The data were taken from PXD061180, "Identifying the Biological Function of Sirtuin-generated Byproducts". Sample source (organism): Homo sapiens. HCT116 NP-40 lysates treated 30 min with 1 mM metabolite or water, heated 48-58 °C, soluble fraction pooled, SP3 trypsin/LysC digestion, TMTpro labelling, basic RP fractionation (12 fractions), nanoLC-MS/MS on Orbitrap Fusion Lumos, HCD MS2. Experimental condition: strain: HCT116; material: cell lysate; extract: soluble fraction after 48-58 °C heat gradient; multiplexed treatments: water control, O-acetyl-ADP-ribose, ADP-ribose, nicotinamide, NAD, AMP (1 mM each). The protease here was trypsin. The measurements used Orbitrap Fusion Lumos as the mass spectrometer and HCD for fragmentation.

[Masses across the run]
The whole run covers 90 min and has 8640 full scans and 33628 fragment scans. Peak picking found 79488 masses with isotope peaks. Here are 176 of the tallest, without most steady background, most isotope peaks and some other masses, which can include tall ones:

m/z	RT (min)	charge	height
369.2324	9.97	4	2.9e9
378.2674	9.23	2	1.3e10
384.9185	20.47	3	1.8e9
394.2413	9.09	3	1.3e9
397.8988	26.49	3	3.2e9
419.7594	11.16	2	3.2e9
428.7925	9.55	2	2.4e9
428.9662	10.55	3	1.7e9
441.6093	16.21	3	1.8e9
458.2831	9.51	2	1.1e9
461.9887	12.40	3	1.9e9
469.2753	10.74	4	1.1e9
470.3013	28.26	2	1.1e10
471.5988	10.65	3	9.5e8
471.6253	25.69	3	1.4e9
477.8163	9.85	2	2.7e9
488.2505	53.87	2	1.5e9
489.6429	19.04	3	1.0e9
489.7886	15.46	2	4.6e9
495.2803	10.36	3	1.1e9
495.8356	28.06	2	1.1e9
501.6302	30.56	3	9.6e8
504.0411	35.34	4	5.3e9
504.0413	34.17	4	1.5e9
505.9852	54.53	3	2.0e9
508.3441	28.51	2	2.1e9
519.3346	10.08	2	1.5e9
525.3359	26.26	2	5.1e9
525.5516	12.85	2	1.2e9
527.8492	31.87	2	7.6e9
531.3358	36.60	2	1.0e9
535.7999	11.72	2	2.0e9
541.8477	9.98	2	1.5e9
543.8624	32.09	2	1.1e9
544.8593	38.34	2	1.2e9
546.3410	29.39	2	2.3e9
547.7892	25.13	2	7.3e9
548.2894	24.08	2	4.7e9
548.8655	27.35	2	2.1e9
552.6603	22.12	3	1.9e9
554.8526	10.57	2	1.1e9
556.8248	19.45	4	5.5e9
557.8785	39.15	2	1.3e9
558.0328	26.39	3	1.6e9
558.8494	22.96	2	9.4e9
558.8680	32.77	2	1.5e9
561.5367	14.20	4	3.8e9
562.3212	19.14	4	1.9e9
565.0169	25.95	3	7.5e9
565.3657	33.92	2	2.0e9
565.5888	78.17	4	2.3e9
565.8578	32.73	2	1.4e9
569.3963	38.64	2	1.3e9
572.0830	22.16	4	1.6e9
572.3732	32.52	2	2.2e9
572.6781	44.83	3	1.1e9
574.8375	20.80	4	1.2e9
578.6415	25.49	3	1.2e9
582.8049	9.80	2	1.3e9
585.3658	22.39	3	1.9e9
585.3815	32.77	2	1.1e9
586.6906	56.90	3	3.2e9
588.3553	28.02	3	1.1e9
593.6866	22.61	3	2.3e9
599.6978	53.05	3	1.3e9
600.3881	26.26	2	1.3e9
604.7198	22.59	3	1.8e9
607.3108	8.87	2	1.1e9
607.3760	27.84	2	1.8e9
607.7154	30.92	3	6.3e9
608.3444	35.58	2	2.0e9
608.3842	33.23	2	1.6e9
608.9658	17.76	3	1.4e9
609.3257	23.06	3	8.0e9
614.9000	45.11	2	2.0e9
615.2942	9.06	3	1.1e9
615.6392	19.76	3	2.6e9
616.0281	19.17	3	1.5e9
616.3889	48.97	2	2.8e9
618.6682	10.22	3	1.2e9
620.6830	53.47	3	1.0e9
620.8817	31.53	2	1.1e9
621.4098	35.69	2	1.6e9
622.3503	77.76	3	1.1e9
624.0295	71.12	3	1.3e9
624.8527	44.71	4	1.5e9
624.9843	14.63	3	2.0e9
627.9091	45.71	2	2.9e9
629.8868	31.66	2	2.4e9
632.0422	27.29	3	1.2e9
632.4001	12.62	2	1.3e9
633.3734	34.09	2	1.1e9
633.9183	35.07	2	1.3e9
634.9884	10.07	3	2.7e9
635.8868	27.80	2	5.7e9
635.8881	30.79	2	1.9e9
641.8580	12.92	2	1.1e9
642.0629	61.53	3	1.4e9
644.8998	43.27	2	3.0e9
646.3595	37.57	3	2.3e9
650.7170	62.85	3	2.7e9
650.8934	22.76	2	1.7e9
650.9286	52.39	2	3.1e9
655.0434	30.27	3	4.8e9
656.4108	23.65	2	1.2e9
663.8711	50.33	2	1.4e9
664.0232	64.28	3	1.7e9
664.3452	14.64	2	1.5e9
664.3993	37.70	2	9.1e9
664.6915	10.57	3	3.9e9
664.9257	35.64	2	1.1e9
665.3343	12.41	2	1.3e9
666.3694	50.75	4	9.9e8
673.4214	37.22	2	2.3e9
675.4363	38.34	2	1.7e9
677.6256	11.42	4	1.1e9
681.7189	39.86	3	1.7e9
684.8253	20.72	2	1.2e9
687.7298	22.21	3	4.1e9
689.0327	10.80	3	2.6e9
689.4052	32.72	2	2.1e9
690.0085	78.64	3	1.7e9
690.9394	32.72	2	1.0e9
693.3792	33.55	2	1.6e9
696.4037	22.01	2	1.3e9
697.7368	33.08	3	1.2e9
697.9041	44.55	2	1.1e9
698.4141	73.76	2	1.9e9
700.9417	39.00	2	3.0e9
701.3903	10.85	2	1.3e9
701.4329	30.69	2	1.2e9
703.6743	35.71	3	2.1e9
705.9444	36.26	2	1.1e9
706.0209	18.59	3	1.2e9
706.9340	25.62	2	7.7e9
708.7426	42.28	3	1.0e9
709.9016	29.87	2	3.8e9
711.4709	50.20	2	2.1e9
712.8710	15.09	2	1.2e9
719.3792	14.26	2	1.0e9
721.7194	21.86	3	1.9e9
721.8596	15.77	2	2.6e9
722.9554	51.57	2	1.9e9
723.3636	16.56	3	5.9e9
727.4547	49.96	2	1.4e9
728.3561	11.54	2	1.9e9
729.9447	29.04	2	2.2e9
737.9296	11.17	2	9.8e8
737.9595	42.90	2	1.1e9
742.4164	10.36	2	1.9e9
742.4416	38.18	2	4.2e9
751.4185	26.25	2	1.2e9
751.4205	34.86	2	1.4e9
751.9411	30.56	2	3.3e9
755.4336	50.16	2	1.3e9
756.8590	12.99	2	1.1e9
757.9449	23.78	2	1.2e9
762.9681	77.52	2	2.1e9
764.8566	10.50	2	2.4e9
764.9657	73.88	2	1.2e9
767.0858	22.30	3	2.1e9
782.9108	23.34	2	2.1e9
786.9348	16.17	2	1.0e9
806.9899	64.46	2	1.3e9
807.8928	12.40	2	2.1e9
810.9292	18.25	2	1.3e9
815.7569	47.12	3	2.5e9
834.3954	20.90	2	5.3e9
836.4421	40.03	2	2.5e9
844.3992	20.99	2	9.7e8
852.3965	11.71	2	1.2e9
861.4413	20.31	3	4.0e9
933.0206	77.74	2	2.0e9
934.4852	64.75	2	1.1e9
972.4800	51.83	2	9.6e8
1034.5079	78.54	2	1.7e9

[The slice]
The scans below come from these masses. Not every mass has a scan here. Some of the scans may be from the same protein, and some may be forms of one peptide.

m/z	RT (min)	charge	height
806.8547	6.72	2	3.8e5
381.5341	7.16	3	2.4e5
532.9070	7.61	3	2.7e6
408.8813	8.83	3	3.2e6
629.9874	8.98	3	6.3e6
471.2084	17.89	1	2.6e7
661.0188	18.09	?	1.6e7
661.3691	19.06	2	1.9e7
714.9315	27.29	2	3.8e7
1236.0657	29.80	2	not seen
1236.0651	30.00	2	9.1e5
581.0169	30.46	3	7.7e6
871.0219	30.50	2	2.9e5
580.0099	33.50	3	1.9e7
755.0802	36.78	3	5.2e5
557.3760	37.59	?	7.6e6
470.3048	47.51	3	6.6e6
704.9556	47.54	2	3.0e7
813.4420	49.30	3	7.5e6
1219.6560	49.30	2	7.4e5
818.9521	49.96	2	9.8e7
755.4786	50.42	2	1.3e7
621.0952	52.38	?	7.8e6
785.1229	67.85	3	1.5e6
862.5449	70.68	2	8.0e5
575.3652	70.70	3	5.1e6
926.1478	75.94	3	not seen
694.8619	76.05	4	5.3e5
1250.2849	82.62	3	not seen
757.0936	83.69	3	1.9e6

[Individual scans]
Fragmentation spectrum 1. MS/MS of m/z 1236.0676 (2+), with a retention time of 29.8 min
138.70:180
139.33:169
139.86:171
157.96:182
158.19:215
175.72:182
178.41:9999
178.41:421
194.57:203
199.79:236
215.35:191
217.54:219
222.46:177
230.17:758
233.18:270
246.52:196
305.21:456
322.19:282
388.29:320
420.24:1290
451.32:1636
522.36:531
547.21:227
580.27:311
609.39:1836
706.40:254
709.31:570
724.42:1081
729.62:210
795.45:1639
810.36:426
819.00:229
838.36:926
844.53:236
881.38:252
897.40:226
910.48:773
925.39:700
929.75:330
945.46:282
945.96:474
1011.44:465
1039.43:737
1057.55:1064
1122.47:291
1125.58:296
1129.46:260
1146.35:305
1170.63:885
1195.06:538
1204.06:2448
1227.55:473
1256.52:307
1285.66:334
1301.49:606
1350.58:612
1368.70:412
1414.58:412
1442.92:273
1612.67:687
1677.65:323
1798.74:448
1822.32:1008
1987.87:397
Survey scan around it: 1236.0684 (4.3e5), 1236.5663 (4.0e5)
Candidate: (tmtpro)-DC(cam)EESNM(ox)DIFDADSAK(tmtpro)
Posterior probability: 99%
Source protein: Nuclear factor of activated T-cells 5 (NFAT5, O94916)
Matched peaks: 305.21: cleaved tag; 420.24: b1; 451.32: y1; 522.36: y2; 580.27: b2; 609.39: y3; 706.40: y4-18; 709.31: b3; 724.42: y4; 795.45: y5; 810.36: a4; 838.36: b4; 897.40: a5; 910.48: y6; 925.39: b5; 1011.44: a6; 1039.43: b6; 1057.55: y7; 1122.47: b7-64; 1170.63: y8; 1204.06: precursor-64^2; 1227.55: precursor-17^2; 1285.66: y9; 1301.49: b8; 1350.58: b9-64; 1368.70: y10-64; 1414.58: b9; 1612.67: b11-64; 1798.74: b13-64

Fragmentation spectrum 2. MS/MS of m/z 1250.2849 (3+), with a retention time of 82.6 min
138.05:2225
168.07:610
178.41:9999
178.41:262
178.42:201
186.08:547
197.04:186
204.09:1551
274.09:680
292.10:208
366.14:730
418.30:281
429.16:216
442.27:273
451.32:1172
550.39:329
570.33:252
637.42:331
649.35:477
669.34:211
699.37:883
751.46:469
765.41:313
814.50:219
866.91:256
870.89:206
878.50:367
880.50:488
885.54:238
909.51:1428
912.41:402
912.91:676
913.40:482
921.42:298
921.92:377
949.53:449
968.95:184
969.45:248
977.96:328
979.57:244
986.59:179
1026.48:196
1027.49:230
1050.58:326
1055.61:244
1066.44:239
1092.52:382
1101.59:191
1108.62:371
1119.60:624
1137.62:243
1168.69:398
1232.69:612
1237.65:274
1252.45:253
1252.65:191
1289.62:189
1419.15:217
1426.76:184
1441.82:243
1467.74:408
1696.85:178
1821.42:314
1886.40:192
Candidate: (tmtpro)-HGAEPLPSEDENC(cam)TLVEVTEEEVENSVK(tmtpro)
Posterior probability: 99%
Source protein: Calcium/calmodulin-dependent protein kinase kinase 2 (CAMKK2, Q96RR4)
Matched peaks: 429.16: PSED internal; 442.27: b1; 451.32: y1; 550.39: y2; 570.33: b3; 637.42: y3; 669.34: b10^2; 699.37: b4; 751.46: y4; 870.89: b13^2; 880.50: y5; 909.51: b6; 912.41: b14-18^2; 912.91: b14-18^2 M+1; 921.42: b14^2; 921.92: b14^2 M+1; 968.95: b15-18^2; 969.45: b15-17^2; 977.96: b15^2; 979.57: y6; 1027.49: b16^2; 1108.62: y7; 1237.65: y8; 1467.74: y10

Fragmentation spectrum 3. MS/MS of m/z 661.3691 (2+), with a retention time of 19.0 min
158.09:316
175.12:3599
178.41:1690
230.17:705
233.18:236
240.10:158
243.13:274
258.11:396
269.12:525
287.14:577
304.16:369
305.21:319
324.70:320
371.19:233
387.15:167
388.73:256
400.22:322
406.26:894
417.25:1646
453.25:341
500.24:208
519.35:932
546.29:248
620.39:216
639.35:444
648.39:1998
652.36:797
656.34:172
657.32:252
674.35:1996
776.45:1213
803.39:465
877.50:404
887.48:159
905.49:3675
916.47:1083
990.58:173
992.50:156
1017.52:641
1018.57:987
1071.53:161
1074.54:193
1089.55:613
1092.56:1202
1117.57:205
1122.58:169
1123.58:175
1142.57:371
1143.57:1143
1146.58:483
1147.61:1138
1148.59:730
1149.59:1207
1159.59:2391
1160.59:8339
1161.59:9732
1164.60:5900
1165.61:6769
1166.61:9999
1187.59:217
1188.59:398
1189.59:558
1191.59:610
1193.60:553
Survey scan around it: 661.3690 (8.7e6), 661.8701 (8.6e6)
Candidate: (tmtpro)-TLEQEIER
Posterior probability: 99%
Source protein: DnaJ homolog subfamily C member 17 (DNAJC17, Q9NVM6)
Matched peaks: 158.09: y1-17; 175.12: y1; 287.14: y2-17; 304.16: y2; 305.21: cleaved tag; 371.19: LEQ internal; 387.15: EQE internal; 400.22: y3-17; 406.26: b1; 417.25: y3; 500.24: LEQE internal; 519.35: b2; 546.29: y4; 620.39: a3; 648.39: b3; 652.36: precursor-18^2; 656.34: y5-18; 657.32: y5-17; 674.35: y5; 776.45: b4; 803.39: y6; 877.50: a5; 887.48: b5-18; 905.49: b5; 916.47: y7; 990.58: a6; 1018.57: b6; 1147.61: b7

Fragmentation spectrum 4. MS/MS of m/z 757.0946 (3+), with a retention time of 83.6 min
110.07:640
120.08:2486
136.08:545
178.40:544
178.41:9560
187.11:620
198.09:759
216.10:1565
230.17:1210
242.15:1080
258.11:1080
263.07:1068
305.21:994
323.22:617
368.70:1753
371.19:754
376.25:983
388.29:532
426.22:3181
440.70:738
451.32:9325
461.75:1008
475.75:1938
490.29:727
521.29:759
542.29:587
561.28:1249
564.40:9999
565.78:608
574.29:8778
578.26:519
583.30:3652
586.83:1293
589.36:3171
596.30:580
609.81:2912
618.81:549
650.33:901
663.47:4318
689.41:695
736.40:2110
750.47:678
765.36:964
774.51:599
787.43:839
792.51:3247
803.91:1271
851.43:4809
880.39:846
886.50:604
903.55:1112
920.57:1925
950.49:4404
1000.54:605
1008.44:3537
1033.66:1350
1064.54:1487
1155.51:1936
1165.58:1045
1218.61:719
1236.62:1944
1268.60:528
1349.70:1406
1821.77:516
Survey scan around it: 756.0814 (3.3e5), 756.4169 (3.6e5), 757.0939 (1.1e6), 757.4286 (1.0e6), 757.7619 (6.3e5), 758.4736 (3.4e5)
Candidate: (tmtpro)-AGGVM(ox)DVNTALQEVLK(tmtpro)
Posterior probability: 99%
Source protein: Small ribosomal subunit protein eS12 (RPS12, P25398)
Matched peaks: 198.09: NT-18 internal; 216.10: NT internal; 242.15: LQ internal; 258.11: QE internal; 263.07: M(ox)D internal; 305.21: cleaved tag; 371.19: LQE internal; 376.25: b1; 451.32: y1; 490.29: b3; 564.40: y2; 589.36: b4; 663.47: y3; 736.40: b5; 774.51: y4-18; 787.43: b6-64; 792.51: y4; 851.43: b6; 886.50: b7-64; 903.55: y5-17; 920.57: y5; 950.49: b7; 1000.54: b8-64; 1033.66: y6; 1064.54: b8; 1165.58: b9; 1218.61: b10-18; 1236.62: b10; 1349.70: b11

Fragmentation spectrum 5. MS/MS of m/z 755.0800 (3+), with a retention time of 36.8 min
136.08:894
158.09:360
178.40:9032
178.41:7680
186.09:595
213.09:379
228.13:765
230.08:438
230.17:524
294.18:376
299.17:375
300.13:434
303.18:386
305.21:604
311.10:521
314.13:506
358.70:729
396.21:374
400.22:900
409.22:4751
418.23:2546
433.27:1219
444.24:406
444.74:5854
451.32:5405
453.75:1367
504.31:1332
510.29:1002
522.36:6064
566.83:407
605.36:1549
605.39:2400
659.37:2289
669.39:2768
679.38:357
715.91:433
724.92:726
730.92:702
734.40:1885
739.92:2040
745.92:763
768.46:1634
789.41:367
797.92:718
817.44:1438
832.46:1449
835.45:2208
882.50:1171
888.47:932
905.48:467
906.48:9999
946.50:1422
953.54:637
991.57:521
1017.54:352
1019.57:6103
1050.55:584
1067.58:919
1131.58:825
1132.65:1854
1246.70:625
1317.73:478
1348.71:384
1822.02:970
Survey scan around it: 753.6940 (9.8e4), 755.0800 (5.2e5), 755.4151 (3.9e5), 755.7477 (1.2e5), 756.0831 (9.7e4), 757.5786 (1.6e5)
Candidate: (tmtpro)-QATETAILNANYM(ox)AK(tmtpro)
Posterior probability: 99%
Source protein: Glycine dehydrogenase (decarboxylating), mitochondrial (GLDC, P23378)
Matched peaks: 136.08: immonium Y; 158.09: NA-28 internal; 186.09: NA internal; 228.13: LN internal; 299.17: LNA internal; 300.13: NAN internal; 305.21: cleaved tag; 311.10: YM(ox) internal; 433.27: b1; 451.32: y1; 504.31: b2; 522.36: y2; 605.36: b3; 605.39: y3-64; 669.39: y3; 679.38: y9^2; 734.40: b4; 768.46: y4-64; 817.44: b5-18; 832.46: y4; 835.45: b5; 882.50: y5-64; 888.47: b6-18; 906.48: b6; 946.50: y5; 953.54: y6-64; 991.57: a7; 1017.54: y6; 1019.57: b7; 1067.58: y7-64; 1131.58: y7; 1132.65: b8; 1246.70: b9; 1317.73: b10

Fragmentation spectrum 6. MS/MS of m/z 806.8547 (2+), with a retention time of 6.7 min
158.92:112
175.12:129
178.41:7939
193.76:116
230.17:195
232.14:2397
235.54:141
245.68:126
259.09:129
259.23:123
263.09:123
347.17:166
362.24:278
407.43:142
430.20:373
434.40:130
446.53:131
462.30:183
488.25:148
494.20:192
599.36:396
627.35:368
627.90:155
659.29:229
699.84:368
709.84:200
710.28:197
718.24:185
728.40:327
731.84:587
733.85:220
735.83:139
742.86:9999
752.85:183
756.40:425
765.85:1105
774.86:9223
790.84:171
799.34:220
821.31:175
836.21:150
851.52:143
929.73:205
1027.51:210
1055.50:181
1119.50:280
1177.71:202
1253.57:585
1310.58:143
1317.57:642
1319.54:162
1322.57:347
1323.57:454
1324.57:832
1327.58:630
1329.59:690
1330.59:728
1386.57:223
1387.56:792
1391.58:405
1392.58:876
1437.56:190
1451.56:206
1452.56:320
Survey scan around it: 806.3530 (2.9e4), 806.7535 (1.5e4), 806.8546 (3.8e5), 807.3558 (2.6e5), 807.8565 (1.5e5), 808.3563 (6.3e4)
Candidate: (tmtpro)-GQHEM(ox)SEM(ox)DGR
Posterior probability: 90%
Source protein: Desmoglein-2 (DSG2, Q14126)
Matched peaks: 175.12: y1; 232.14: y2; 347.17: y3; 362.24: b1; 430.20: y4-64; 462.30: a2; 494.20: y4; 599.36: a3; 627.35: b3; 710.28: y6; 728.40: a4; 756.40: b4; 774.86: precursor-64^2; 1055.50: b7-64; 1119.50: b7; 1317.57: b9-64

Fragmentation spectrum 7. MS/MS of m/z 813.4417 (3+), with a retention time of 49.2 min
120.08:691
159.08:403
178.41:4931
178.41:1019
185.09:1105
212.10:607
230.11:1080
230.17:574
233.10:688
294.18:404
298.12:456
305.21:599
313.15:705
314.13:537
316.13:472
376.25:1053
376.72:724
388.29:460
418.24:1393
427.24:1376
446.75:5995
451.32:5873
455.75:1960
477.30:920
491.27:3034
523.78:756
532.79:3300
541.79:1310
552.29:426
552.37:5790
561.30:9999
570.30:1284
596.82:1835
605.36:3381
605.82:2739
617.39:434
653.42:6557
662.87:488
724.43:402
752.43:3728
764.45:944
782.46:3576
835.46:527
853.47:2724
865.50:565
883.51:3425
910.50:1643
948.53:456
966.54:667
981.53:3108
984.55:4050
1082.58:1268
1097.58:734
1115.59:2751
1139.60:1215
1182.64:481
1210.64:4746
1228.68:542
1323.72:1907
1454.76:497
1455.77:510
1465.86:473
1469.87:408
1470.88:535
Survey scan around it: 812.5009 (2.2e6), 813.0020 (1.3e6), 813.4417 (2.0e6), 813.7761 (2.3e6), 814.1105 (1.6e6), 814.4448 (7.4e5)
Candidate: (tmtpro)-ATQFTGATGAIMTTETTK(tmtpro)
Posterior probability: 99%
Source protein: Desmoglein-2 (DSG2, Q14126)
Matched peaks: 120.08: immonium F; 159.08: TG internal; 212.10: TQ-18 internal; 230.11: TQ internal; 233.10: MT internal; 305.21: cleaved tag; 376.25: b1; 451.32: y1; 477.30: b2; 552.37: y2; 605.36: b3; 653.42: y3; 724.43: a4; 752.43: b4; 764.45: y4-18; 782.46: y4; 835.46: b5-18; 853.47: b5; 865.50: y5-18; 883.51: y5; 910.50: b6; 966.54: y6-18; 981.53: b7; 984.55: y6; 1082.58: b8; 1097.58: y7-18; 1115.59: y7; 1139.60: b9; 1182.64: a10; 1210.64: b10; 1228.68: y8; 1323.72: b11; 1454.76: b12; 1455.77: b12 M+1

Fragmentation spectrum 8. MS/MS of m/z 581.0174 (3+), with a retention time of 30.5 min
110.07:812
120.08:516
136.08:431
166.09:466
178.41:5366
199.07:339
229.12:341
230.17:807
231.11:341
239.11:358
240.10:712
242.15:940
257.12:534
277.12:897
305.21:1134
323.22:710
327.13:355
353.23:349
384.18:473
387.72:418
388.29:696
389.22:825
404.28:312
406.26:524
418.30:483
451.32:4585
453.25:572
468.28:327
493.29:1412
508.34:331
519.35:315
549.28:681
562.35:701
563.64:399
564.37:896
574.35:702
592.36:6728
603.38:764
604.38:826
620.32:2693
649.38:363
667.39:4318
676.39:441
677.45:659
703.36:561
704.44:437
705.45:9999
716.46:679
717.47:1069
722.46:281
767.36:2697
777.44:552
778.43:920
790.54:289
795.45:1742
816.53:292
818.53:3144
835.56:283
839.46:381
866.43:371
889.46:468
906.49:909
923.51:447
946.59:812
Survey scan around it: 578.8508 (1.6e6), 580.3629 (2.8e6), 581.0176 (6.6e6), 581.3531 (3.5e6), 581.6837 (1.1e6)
Candidate: (tmtpro)-TSVLLQQSEK(tmtpro)
Posterior probability: 99%
Source protein: Desmoglein-2 (DSG2, Q14126)
Matched peaks: 242.15: LQ internal; 257.12: QQ internal; 305.21: cleaved tag; 389.22: y4-18^2; 406.26: b1; 451.32: y1; 453.25: y5-18^2; 493.29: b2; 562.35: y2-18; 564.37: a3; 574.35: b3-18; 592.36: b3; 649.38: y3-18; 667.39: y3; 677.45: a4; 705.45: b4; 777.44: y4-18; 778.43: y4-17; 790.54: a5; 795.45: y4; 818.53: b5; 906.49: y5-17; 923.51: y5; 946.59: b6

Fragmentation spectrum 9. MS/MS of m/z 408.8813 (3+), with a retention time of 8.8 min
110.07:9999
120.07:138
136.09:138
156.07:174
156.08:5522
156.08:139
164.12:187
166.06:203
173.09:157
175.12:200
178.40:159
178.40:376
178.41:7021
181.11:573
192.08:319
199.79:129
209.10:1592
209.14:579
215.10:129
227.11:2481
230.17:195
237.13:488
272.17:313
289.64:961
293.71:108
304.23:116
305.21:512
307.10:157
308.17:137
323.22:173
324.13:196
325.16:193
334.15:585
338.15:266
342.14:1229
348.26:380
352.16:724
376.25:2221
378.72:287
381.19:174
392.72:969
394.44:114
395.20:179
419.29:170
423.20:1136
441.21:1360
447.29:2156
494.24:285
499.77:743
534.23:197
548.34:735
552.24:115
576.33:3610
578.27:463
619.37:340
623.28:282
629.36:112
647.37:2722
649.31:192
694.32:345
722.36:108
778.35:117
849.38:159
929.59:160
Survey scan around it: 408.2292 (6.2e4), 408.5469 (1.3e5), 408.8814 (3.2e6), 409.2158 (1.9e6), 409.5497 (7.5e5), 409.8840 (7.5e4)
Candidate: (tmtpro)-AAEAHVDAH
Posterior probability: 99%
Source protein: Adenosine kinase (ADK, P55263)
Matched peaks: 110.07: immonium H; 156.08: y1; 209.10: y2-18; 209.14: HV-28 internal; 215.10: VD internal; 227.11: y2; 237.13: HV internal; 289.64: y5^2; 305.21: cleaved tag; 308.17: AHV internal; 324.13: y3-18; 325.16: y6^2; 338.15: EAH internal; 342.14: y3; 348.26: a1; 352.16: HVD internal; 376.25: b1; 392.72: b5^2; 419.29: a2; 423.20: y4-18; 441.21: y4; 447.29: b2; 499.77: b7^2; 548.34: a3; 576.33: b3; 578.27: y5; 619.37: a4; 629.36: b4-18; 647.37: b4; 649.31: y6; 778.35: y7; 849.38: y8

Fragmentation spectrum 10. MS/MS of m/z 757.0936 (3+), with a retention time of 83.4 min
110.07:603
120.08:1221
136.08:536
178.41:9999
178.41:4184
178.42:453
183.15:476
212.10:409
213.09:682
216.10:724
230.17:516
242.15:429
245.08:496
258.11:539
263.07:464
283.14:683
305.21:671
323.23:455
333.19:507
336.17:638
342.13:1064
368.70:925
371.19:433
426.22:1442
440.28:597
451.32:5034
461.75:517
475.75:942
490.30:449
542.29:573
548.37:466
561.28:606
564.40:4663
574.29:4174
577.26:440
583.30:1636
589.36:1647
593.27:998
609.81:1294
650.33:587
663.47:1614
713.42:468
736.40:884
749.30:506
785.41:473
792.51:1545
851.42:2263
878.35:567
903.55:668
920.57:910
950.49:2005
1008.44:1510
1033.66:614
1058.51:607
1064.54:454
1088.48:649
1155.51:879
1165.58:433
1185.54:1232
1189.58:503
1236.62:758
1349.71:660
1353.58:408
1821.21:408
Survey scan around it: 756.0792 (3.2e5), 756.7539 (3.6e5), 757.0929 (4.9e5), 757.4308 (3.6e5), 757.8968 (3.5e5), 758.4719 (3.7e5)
Same precursor as scan 4 and at about the same time. Recurring here: scan 4's b10, b11, y1, y2, y3, y4, y5 and y6.
Candidate: (tmtpro)-AGGVM(ox)DVNTALQEVLK(tmtpro)
Posterior probability: 99%
Source protein: Small ribosomal subunit protein eS12 (RPS12, P25398)
Matched peaks: 305.21: cleaved tag; 371.19: LQE internal; 451.32: y1; 490.30: b3; 564.40: y2; 589.36: b4; 663.47: y3; 736.40: b5; 792.51: y4; 851.42: b6; 903.55: y5-17; 920.57: y5; 950.49: b7; 1033.66: y6; 1064.54: b8; 1165.58: b9; 1236.62: b10; 1349.71: b11

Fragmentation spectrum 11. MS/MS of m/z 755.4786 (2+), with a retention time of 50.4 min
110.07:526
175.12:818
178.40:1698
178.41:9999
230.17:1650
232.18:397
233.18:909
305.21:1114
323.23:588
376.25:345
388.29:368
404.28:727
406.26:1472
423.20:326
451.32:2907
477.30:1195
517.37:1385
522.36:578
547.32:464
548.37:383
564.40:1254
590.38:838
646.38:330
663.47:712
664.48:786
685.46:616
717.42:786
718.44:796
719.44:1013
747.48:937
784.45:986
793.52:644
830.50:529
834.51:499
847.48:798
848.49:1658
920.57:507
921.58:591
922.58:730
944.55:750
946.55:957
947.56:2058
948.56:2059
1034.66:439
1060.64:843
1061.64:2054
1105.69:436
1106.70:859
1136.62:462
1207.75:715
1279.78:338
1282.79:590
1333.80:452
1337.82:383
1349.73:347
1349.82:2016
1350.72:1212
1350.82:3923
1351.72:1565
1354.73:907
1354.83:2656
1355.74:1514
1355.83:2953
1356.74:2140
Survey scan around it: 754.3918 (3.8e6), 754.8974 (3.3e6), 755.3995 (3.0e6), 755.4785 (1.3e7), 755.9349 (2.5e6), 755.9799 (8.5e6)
Compared with scan 10, this peptide measures about 759.32 Da lighter. Recurring here: that scan's y1, y2, y3 and y5. Shifted by that mass: scan 10's b9 to 406.26 (b1 here), b10 to 477.30 (b2 here), b11 to 590.38 (b3 here).
Candidate: (tmtpro)-TALQEVLK(tmtpro)
Posterior probability: 99%
Source protein: Small ribosomal subunit protein eS12 (RPS12, P25398)
Matched peaks: 305.21: cleaved tag; 406.26: b1; 451.32: y1; 477.30: b2; 564.40: y2; 590.38: b3; 663.47: y3; 718.44: b4; 847.48: b5; 920.57: y5; 921.58: y5 M+1; 946.55: b6

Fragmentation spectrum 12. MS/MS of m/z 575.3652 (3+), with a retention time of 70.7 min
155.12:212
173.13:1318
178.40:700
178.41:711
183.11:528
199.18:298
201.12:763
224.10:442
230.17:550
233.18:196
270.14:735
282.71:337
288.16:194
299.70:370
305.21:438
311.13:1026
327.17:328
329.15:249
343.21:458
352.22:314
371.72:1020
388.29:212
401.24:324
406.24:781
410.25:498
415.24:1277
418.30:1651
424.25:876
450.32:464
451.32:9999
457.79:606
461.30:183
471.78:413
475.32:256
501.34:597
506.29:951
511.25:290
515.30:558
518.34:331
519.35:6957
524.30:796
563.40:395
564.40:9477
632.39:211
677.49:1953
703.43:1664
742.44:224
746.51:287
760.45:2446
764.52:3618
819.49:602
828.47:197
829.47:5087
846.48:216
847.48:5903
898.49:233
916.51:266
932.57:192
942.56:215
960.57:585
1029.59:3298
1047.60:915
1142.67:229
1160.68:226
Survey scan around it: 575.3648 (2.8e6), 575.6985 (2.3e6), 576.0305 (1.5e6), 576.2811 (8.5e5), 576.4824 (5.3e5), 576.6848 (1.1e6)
Candidate: (tmtpro)-LTPSGSISLIK(tmtpro)
Posterior probability: 99%
Source protein: Inositol hexakisphosphate and diphosphoinositol-pentakisphosphate kinase 2 (PPIP5K2, O43314)
Matched peaks: 173.13: SI-28 internal; 183.11: SI-18 internal; 201.12: SI internal; 270.14: SIS-18 internal; 282.71: y2^2; 288.16: SIS internal; 305.21: cleaved tag; 329.15: PSGS internal; 418.30: b1; 451.32: y1; 501.34: b2-18; 519.35: b2; 564.40: y2; 677.49: y3; 703.43: b4; 742.44: b5-18; 746.51: y4-18; 760.45: b5; 764.52: y4; 819.49: a6; 829.47: b6-18; 847.48: b6; 932.57: a7; 942.56: b7-18; 960.57: b7; 1029.59: b8-18; 1047.60: b8; 1142.67: b9-18; 1160.68: b9

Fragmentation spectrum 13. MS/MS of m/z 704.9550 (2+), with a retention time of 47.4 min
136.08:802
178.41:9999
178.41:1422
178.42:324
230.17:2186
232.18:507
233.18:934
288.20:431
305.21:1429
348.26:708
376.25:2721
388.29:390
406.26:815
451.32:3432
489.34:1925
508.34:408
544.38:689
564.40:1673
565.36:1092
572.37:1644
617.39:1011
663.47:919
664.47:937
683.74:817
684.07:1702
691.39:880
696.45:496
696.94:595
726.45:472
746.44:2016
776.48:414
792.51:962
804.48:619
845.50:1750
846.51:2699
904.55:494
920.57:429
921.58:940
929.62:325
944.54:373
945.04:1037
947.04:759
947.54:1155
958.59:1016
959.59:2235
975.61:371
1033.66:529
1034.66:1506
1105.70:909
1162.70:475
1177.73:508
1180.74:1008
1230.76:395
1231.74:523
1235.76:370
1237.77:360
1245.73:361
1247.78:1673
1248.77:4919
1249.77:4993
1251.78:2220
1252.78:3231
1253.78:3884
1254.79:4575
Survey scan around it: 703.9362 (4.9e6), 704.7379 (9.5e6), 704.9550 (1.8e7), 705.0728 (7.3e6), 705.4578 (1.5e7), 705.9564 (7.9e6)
Against scan 11, the neutral mass is about 101.05 Da lighter. Recurring here: that scan's y1, y2, y3 and y5. Shifted by that mass: that scan's b2 to 376.25 (b1 here), b3 to 489.34 (b2 here), b4 to 617.39 (b3 here), b5 to 746.44 (b4 here), b6 to 845.50 (b5 here).
Candidate: (tmtpro)-ALQEVLK(tmtpro)
Posterior probability: 99%
Source protein: Small ribosomal subunit protein eS12 (RPS12, P25398) (or a close relative)
Matched peaks: 305.21: cleaved tag; 348.26: a1; 376.25: b1; 451.32: y1; 489.34: b2; 564.40: y2; 617.39: b3; 663.47: y3; 746.44: b4; 792.51: y4; 845.50: b5; 920.57: y5; 958.59: b6; 1033.66: y6

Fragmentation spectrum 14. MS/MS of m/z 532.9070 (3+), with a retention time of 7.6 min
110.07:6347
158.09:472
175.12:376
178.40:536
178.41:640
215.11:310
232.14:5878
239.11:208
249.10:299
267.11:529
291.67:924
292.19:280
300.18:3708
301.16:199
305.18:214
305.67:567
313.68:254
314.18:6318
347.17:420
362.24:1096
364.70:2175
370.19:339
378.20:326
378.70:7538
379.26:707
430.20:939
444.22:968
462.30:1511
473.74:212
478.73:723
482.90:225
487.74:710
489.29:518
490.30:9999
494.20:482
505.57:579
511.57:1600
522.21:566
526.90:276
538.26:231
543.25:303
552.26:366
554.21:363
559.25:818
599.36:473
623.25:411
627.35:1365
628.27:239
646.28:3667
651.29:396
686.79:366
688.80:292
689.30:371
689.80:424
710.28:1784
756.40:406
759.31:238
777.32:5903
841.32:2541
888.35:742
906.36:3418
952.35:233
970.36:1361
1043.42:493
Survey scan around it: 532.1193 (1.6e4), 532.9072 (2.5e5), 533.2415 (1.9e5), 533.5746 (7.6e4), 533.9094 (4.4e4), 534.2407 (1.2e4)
Against scan 6, the neutral mass is about 16.00 Da lighter. The peaks in common include that scan's b1, b3, b4, y1, y2, y3, y4 and y6.
Candidate: (tmtpro)-GQHEMSEM(ox)DGR
Posterior probability: 99%
Source protein: Desmoglein-2 (DSG2, Q14126)
Matched peaks: 110.07: immonium H; 158.09: y1-17; 175.12: y1; 215.11: y2-17; 232.14: y2; 239.11: HE-28 internal; 249.10: HE-18 internal; 267.11: HE internal; 305.18: b3-18^2; 305.67: b3-17^2; 314.18: b3^2; 347.17: y3; 362.24: b1; 370.19: b4-17^2; 378.70: b4^2; 430.20: y4-64; 444.22: b5^2; 462.30: a2; 478.73: b6-18^2; 487.74: b6^2; 490.30: b2; 494.20: y4; 511.57: precursor-64^3; 522.21: y9-64^2; 526.90: precursor-18^3; 543.25: b7-18^2; 552.26: b7^2; 554.21: y9^2; 559.25: y5-64; 599.36: a3; 623.25: y5; 627.35: b3; 646.28: y6-64; 710.28: y6; 756.40: b4; 777.32: y7-64; 841.32: y7; 906.36: y8-64; 952.35: y8-18; 970.36: y8; 1043.42: y9-64

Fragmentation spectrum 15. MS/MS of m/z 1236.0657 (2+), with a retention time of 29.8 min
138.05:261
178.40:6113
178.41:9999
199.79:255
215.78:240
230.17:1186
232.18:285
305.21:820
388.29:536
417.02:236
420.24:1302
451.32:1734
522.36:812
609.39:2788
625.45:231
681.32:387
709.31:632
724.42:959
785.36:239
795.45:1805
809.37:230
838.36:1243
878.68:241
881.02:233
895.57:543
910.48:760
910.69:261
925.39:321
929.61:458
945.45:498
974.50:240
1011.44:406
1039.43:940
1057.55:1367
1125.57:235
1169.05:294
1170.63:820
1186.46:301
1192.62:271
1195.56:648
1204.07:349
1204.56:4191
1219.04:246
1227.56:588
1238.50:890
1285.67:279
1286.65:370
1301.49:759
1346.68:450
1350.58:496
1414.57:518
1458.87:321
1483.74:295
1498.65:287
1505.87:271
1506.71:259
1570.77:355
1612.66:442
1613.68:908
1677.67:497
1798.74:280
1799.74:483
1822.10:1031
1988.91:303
The same precursor as scan 1 and at about the same time. Shared peaks include that scan's y2, y3, y4, y5, y6, y7, y8 and y9.
Candidate: (tmtpro)-DC(cam)EESNM(ox)DIFDADSAK(tmtpro)
Posterior probability: 99%
Source protein: Nuclear factor of activated T-cells 5 (NFAT5, O94916)
Matched peaks: 305.21: cleaved tag; 420.24: b1; 451.32: y1; 522.36: y2; 609.39: y3; 681.32: a3; 709.31: b3; 724.42: y4; 795.45: y5; 838.36: b4; 910.48: y6; 925.39: b5; 1011.44: a6; 1039.43: b6; 1057.55: y7; 1170.63: y8; 1186.46: b7; 1204.07: precursor-64^2; 1227.56: precursor-17^2; 1285.67: y9; 1301.49: b8; 1350.58: b9-64; 1414.57: b9; 1798.74: b13-64; 1799.74: b13-64 M+1

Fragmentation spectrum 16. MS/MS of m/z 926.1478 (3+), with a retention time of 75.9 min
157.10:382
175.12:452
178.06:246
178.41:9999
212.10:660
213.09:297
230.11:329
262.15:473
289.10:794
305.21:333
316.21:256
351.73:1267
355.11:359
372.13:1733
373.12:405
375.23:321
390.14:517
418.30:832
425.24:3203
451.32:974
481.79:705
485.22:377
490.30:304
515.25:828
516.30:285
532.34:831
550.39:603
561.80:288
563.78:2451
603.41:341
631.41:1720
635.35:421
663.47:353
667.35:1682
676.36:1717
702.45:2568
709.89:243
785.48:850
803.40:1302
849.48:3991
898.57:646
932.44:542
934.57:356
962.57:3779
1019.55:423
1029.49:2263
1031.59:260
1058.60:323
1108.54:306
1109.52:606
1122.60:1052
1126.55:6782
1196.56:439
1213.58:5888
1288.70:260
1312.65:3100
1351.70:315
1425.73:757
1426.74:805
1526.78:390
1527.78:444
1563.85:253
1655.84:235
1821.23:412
Candidate: (tmtpro)-INVAM(ox)IC(cam)QTLVSPPEGNQEISR
Posterior probability: 99%
Source protein: Ceramide transfer protein (CERT1, Q9Y5P4)
Matched peaks: 175.12: y1; 212.10: QT-18 internal; 230.11: QT internal; 262.15: y2; 289.10: C(cam)Q internal; 305.21: cleaved tag; 372.13: C(cam)QT-18 internal; 375.23: y3; 390.14: C(cam)QT internal; 418.30: b1; 515.25: y9^2; 532.34: b2; 563.78: y10^2; 603.41: a3; 631.41: b3; 702.45: b4; 785.48: b5-64; 803.40: y7; 849.48: b5; 898.57: b6-64; 932.44: y8; 934.57: a6; 962.57: b6; 1029.49: y9; 1058.60: b7-64; 1108.54: y10-18; 1109.52: y10-17; 1122.60: b7; 1126.55: y10; 1196.56: y11-17; 1213.58: y11; 1312.65: y12; 1351.70: b9; 1425.73: y13; 1426.74: y13 M+1; 1526.78: y14; 1527.78: y14 M+1; 1563.85: b11

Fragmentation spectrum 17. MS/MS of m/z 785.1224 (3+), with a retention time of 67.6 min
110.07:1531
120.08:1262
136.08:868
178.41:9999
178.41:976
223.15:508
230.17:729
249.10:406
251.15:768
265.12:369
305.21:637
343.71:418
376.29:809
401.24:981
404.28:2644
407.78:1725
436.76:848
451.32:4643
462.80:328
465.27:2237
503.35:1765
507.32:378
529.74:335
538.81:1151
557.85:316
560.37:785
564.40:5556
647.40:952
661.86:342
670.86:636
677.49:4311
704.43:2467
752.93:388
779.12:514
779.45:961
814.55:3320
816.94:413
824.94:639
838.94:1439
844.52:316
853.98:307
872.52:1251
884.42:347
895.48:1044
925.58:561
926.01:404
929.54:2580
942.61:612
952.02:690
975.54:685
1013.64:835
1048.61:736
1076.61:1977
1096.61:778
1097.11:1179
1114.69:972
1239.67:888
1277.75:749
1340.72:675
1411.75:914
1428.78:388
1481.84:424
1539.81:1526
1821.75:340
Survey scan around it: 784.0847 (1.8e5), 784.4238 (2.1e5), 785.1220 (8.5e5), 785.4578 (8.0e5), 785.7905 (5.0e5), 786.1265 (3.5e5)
Candidate: (tmtpro)-VVGSGPAGFYTAQHLLK(tmtpro)
Posterior probability: 99%
Source protein: NADPH:adrenodoxin oxidoreductase, mitochondrial (FDXR, P22570)
Matched peaks: 110.07: immonium H; 120.08: immonium F; 136.08: immonium Y; 223.15: HL-28 internal; 251.15: HL internal; 265.12: YT internal; 305.21: cleaved tag; 376.29: a1; 404.28: b1; 407.78: y4^2; 451.32: y1; 503.35: b2; 507.32: y6^2; 557.85: y7^2; 560.37: b3; 564.40: y2; 647.40: b4; 677.49: y3; 704.43: b5; 779.12: precursor-18^3; 779.45: precursor-17^3; 814.55: y4; 838.94: b14^2; 844.52: a7; 853.98: y13^2; 872.52: b7; 895.48: b15^2; 925.58: y5-17; 926.01: y15^2; 929.54: b8; 942.61: y5; 952.02: b16^2; 975.54: y16^2; 1013.64: y6; 1048.61: a9; 1076.61: b9; 1114.69: y7; 1239.67: b10; 1277.75: y8; 1340.72: b11; 1411.75: b12; 1481.84: y10; 1539.81: b13

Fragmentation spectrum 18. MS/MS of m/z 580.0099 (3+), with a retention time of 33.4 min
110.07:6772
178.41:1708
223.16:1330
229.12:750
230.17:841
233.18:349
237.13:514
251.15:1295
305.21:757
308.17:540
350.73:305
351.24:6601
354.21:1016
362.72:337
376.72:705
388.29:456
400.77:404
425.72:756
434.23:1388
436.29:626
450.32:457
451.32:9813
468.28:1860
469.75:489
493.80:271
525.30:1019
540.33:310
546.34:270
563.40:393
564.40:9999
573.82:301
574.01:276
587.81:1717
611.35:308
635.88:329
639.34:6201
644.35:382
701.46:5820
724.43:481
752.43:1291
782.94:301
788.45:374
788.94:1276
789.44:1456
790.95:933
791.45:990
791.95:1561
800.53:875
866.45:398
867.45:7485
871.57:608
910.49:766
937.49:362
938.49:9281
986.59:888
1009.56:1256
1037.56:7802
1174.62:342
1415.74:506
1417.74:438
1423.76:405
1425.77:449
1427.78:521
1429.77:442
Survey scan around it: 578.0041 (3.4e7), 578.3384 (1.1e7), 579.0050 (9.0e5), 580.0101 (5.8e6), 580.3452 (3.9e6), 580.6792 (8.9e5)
Candidate: (tmtpro)-YGNIDAVHLK(tmtpro)
Posterior probability: 99%
Source protein: Glycine dehydrogenase (decarboxylating), mitochondrial (GLDC, P23378)
Matched peaks: 110.07: immonium H; 223.16: HL-28 internal; 229.12: ID internal; 237.13: VH internal; 251.15: HL internal; 305.21: cleaved tag; 308.17: AVH internal; 351.24: y3^2; 400.77: y4^2; 436.29: y5^2; 451.32: y1; 468.28: b1; 493.80: y6^2; 525.30: b2; 564.40: y2; 574.01: precursor-18^3; 587.81: b8^2; 611.35: a3; 635.88: y9^2; 639.34: b3; 644.35: b9^2; 701.46: y3; 724.43: a4; 752.43: b4; 800.53: y4; 867.45: b5; 871.57: y5; 910.49: a6; 938.49: b6; 986.59: y6; 1009.56: a7; 1037.56: b7; 1174.62: b8

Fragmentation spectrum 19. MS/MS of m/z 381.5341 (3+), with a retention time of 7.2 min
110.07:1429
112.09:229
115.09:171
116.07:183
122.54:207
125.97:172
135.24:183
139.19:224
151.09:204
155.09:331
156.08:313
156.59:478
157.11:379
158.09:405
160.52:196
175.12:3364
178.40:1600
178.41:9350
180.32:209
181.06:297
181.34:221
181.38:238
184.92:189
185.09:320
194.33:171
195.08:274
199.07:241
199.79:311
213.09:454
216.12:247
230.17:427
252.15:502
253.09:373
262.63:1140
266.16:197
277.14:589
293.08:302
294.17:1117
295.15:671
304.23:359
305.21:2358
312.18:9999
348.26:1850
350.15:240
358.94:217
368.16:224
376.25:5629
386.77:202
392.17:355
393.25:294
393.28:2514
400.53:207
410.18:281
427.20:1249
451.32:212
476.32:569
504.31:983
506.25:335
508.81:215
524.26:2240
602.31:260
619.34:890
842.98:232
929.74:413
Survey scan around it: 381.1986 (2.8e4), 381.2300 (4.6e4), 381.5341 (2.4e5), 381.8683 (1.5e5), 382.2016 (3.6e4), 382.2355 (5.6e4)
Candidate: (tmtpro)-AQDPDHR
Posterior probability: 99%
Source protein: Ceramide transfer protein (CERT1, Q9Y5P4)
Matched peaks: 110.07: immonium H; 112.09: immonium R-17; 156.59: y2^2; 157.11: y1-18; 158.09: y1-17; 175.12: y1; 185.09: DP-28 internal; 213.09: DP internal; 253.09: DH internal; 262.63: y4^2; 294.17: y2-18; 295.15: y2-17; 305.21: cleaved tag; 312.18: y2; 348.26: a1; 350.15: PDH internal; 376.25: b1; 410.18: y3-17; 427.20: y3; 476.32: a2; 504.31: b2; 506.25: y4-18; 524.26: y4; 602.31: b3-17; 619.34: b3

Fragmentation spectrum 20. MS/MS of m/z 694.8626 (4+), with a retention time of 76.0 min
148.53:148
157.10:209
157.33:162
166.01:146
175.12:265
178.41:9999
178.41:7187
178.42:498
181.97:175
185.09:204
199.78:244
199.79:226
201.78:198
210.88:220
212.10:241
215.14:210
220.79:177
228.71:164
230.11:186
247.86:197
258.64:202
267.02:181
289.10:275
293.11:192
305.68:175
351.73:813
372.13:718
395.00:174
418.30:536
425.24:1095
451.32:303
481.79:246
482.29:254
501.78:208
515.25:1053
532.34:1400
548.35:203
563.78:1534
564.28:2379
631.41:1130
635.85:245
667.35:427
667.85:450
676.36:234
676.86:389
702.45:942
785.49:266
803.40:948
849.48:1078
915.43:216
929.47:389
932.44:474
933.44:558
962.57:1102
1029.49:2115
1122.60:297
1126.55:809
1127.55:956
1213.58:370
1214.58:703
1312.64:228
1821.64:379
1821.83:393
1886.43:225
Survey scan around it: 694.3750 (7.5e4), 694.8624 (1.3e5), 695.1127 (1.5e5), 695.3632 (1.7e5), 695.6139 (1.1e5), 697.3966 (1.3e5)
Same neutral mass as scan 16, at another charge and at about the same time. The peaks in common include that scan's y7, y8, y9, y9^2, y10, y10^2, y11 and y12.
Candidate: (tmtpro)-INVAM(ox)IC(cam)QTLVSPPEGNQEISR
Posterior probability: 99%
Source protein: Ceramide transfer protein (CERT1, Q9Y5P4)
Matched peaks: 175.12: y1; 418.30: b1; 515.25: y9^2; 532.34: b2; 563.78: y10^2; 631.41: b3; 702.45: b4; 785.49: b5-64; 803.40: y7; 849.48: b5; 932.44: y8; 933.44: y8 M+1; 962.57: b6; 1029.49: y9; 1122.60: b7; 1126.55: y10; 1127.55: y10 M+1; 1213.58: y11; 1312.64: y12

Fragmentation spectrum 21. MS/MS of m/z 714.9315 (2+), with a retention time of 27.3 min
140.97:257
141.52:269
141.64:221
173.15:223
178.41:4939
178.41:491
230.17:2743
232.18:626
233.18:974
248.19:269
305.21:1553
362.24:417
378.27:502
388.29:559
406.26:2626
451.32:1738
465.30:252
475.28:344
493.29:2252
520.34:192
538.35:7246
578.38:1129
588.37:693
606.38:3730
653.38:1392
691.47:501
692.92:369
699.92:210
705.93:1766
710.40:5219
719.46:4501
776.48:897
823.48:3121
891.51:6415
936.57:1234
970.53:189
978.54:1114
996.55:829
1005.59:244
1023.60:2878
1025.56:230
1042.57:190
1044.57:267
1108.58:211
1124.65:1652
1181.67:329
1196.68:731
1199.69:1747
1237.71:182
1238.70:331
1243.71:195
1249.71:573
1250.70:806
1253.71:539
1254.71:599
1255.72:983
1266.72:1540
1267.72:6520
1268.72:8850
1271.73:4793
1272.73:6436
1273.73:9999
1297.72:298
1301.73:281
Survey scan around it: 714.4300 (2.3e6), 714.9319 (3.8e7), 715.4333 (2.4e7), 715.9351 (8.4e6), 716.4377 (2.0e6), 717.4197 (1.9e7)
Candidate: (tmtpro)-TSLLGDSK(tmtpro)
Posterior probability: 99%
Source protein: Oxysterol-binding protein-related protein 8 (OSBPL8, Q9BZF1)
Matched peaks: 305.21: cleaved tag; 378.27: a1; 406.26: b1; 451.32: y1; 465.30: a2; 475.28: b2-18; 493.29: b2; 520.34: y2-18; 538.35: y2; 578.38: a3; 588.37: b3-18; 606.38: b3; 653.38: y3; 691.47: a4; 705.93: precursor-18^2; 710.40: y4; 719.46: b4; 776.48: b5; 823.48: y5; 891.51: b6; 936.57: y6; 978.54: b7; 1005.59: y7-18; 1023.60: y7

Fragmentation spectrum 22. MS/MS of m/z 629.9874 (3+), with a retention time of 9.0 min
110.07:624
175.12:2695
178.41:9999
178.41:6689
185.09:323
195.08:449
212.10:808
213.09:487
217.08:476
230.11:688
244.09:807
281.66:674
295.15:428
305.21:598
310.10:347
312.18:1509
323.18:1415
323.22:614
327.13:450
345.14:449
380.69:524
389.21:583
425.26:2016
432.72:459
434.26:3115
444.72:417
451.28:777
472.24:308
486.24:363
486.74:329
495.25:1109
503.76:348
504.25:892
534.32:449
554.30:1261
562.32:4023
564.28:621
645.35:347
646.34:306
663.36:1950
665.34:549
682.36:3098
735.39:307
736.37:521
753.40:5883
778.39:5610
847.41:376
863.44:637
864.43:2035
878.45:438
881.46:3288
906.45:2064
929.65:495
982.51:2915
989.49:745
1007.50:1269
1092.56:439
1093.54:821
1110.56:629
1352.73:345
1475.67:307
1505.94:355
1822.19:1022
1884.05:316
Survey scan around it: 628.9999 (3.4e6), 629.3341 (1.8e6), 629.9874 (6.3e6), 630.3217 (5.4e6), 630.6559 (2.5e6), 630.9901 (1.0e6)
Candidate: (tmtpro)-EQTDQTQAQELHR
Posterior probability: 99%
Source protein: 12S rRNA N(4)-cytidine methyltransferase METTL15 (METTL15, A6NJ78)
Matched peaks: 110.07: immonium H; 175.12: y1; 212.10: QT-18 internal; 217.08: TD internal; 230.11: QT internal; 244.09: DQ internal; 295.15: y2-17; 305.21: cleaved tag; 312.18: y2; 327.13: QTD-18 internal; 345.14: QTD internal; 425.26: y3; 432.72: y7-17^2; 434.26: b1; 534.32: a2; 554.30: y4; 562.32: b2; 645.35: b3-18; 646.34: b3-17; 663.36: b3; 665.34: y5-17; 682.36: y5; 735.39: y6-18; 736.37: y6-17; 753.40: y6; 778.39: b4; 863.44: y7-18; 864.43: y7-17; 878.45: a5; 881.46: y7; 906.45: b5; 982.51: y8; 989.49: b6-18; 1007.50: b6; 1092.56: y9-18; 1093.54: y9-17; 1110.56: y9

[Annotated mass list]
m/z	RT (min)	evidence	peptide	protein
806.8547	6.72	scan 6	(tmtpro)-GQHEM(ox)SEM(ox)DGR	DSG2
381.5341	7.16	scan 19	(tmtpro)-AQDPDHR	CERT1
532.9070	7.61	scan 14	(tmtpro)-GQHEMSEM(ox)DGR	DSG2
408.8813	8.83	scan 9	(tmtpro)-AAEAHVDAH	ADK
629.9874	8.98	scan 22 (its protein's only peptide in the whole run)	(tmtpro)-EQTDQTQAQELHR	METTL15 (rests on one peptide)
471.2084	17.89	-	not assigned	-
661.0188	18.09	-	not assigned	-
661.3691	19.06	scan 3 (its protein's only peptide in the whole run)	(tmtpro)-TLEQEIER	DNAJC17 (rests on one peptide)
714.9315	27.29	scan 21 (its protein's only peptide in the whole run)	(tmtpro)-TSLLGDSK(tmtpro)	OSBPL8 (rests on one peptide)
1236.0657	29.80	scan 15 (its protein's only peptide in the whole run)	(tmtpro)-DC(cam)EESNM(ox)DIFDADSAK(tmtpro)	NFAT5 (rests on one peptide)
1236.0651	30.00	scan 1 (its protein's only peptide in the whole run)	(tmtpro)-DC(cam)EESNM(ox)DIFDADSAK(tmtpro)	NFAT5 (rests on one peptide)
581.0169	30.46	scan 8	(tmtpro)-TSVLLQQSEK(tmtpro)	DSG2
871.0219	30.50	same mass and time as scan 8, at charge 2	(tmtpro)-TSVLLQQSEK(tmtpro)	DSG2
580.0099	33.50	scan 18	(tmtpro)-YGNIDAVHLK(tmtpro)	GLDC
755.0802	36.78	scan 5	(tmtpro)-QATETAILNANYM(ox)AK(tmtpro)	GLDC
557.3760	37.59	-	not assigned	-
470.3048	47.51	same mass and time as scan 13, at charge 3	(tmtpro)-ALQEVLK(tmtpro)	RPS12 (or a close relative)
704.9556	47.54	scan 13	(tmtpro)-ALQEVLK(tmtpro)	RPS12 (or a close relative)
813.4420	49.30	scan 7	(tmtpro)-ATQFTGATGAIMTTETTK(tmtpro)	DSG2
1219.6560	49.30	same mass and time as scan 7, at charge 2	(tmtpro)-ATQFTGATGAIMTTETTK(tmtpro)	DSG2
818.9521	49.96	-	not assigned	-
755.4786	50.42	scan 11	(tmtpro)-TALQEVLK(tmtpro)	RPS12
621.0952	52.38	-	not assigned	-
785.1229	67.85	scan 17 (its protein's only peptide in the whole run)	(tmtpro)-VVGSGPAGFYTAQHLLK(tmtpro)	FDXR (rests on one peptide)
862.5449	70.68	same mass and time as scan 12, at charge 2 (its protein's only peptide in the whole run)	(tmtpro)-LTPSGSISLIK(tmtpro)	PPIP5K2 (rests on one peptide)
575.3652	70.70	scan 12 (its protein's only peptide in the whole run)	(tmtpro)-LTPSGSISLIK(tmtpro)	PPIP5K2 (rests on one peptide)
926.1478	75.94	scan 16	(tmtpro)-INVAM(ox)IC(cam)QTLVSPPEGNQEISR	CERT1
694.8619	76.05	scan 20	(tmtpro)-INVAM(ox)IC(cam)QTLVSPPEGNQEISR	CERT1
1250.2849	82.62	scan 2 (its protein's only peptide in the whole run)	(tmtpro)-HGAEPLPSEDENC(cam)TLVEVTEEEVENSVK(tmtpro)	CAMKK2 (rests on one peptide)
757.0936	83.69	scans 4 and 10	(tmtpro)-AGGVM(ox)DVNTALQEVLK(tmtpro)	RPS12

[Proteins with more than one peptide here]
- Scans 4, 10, 11 and 13: 3 peptides of Small ribosomal subunit protein eS12 (RPS12, P25398). These scans cover residues 8-23 of its 132 residues. 1 of the peptides could also come from a close relative.
- Scans 5 and 18: 2 peptides of Glycine dehydrogenase (decarboxylating), mitochondrial (GLDC, P23378). These scans cover residues 673-682 and 828-842 of its 1020 residues.
- Scans 6, 7, 8 and 14: 3 peptides of Desmoglein-2 (DSG2, Q14126). These scans cover residues 552-561, 707-717 and 729-746 of its 1118 residues.
- Scans 16, 19 and 20: 2 peptides of Ceramide transfer protein (CERT1, Q9Y5P4). These scans cover residues 99-105 and 549-570 of its 624 residues.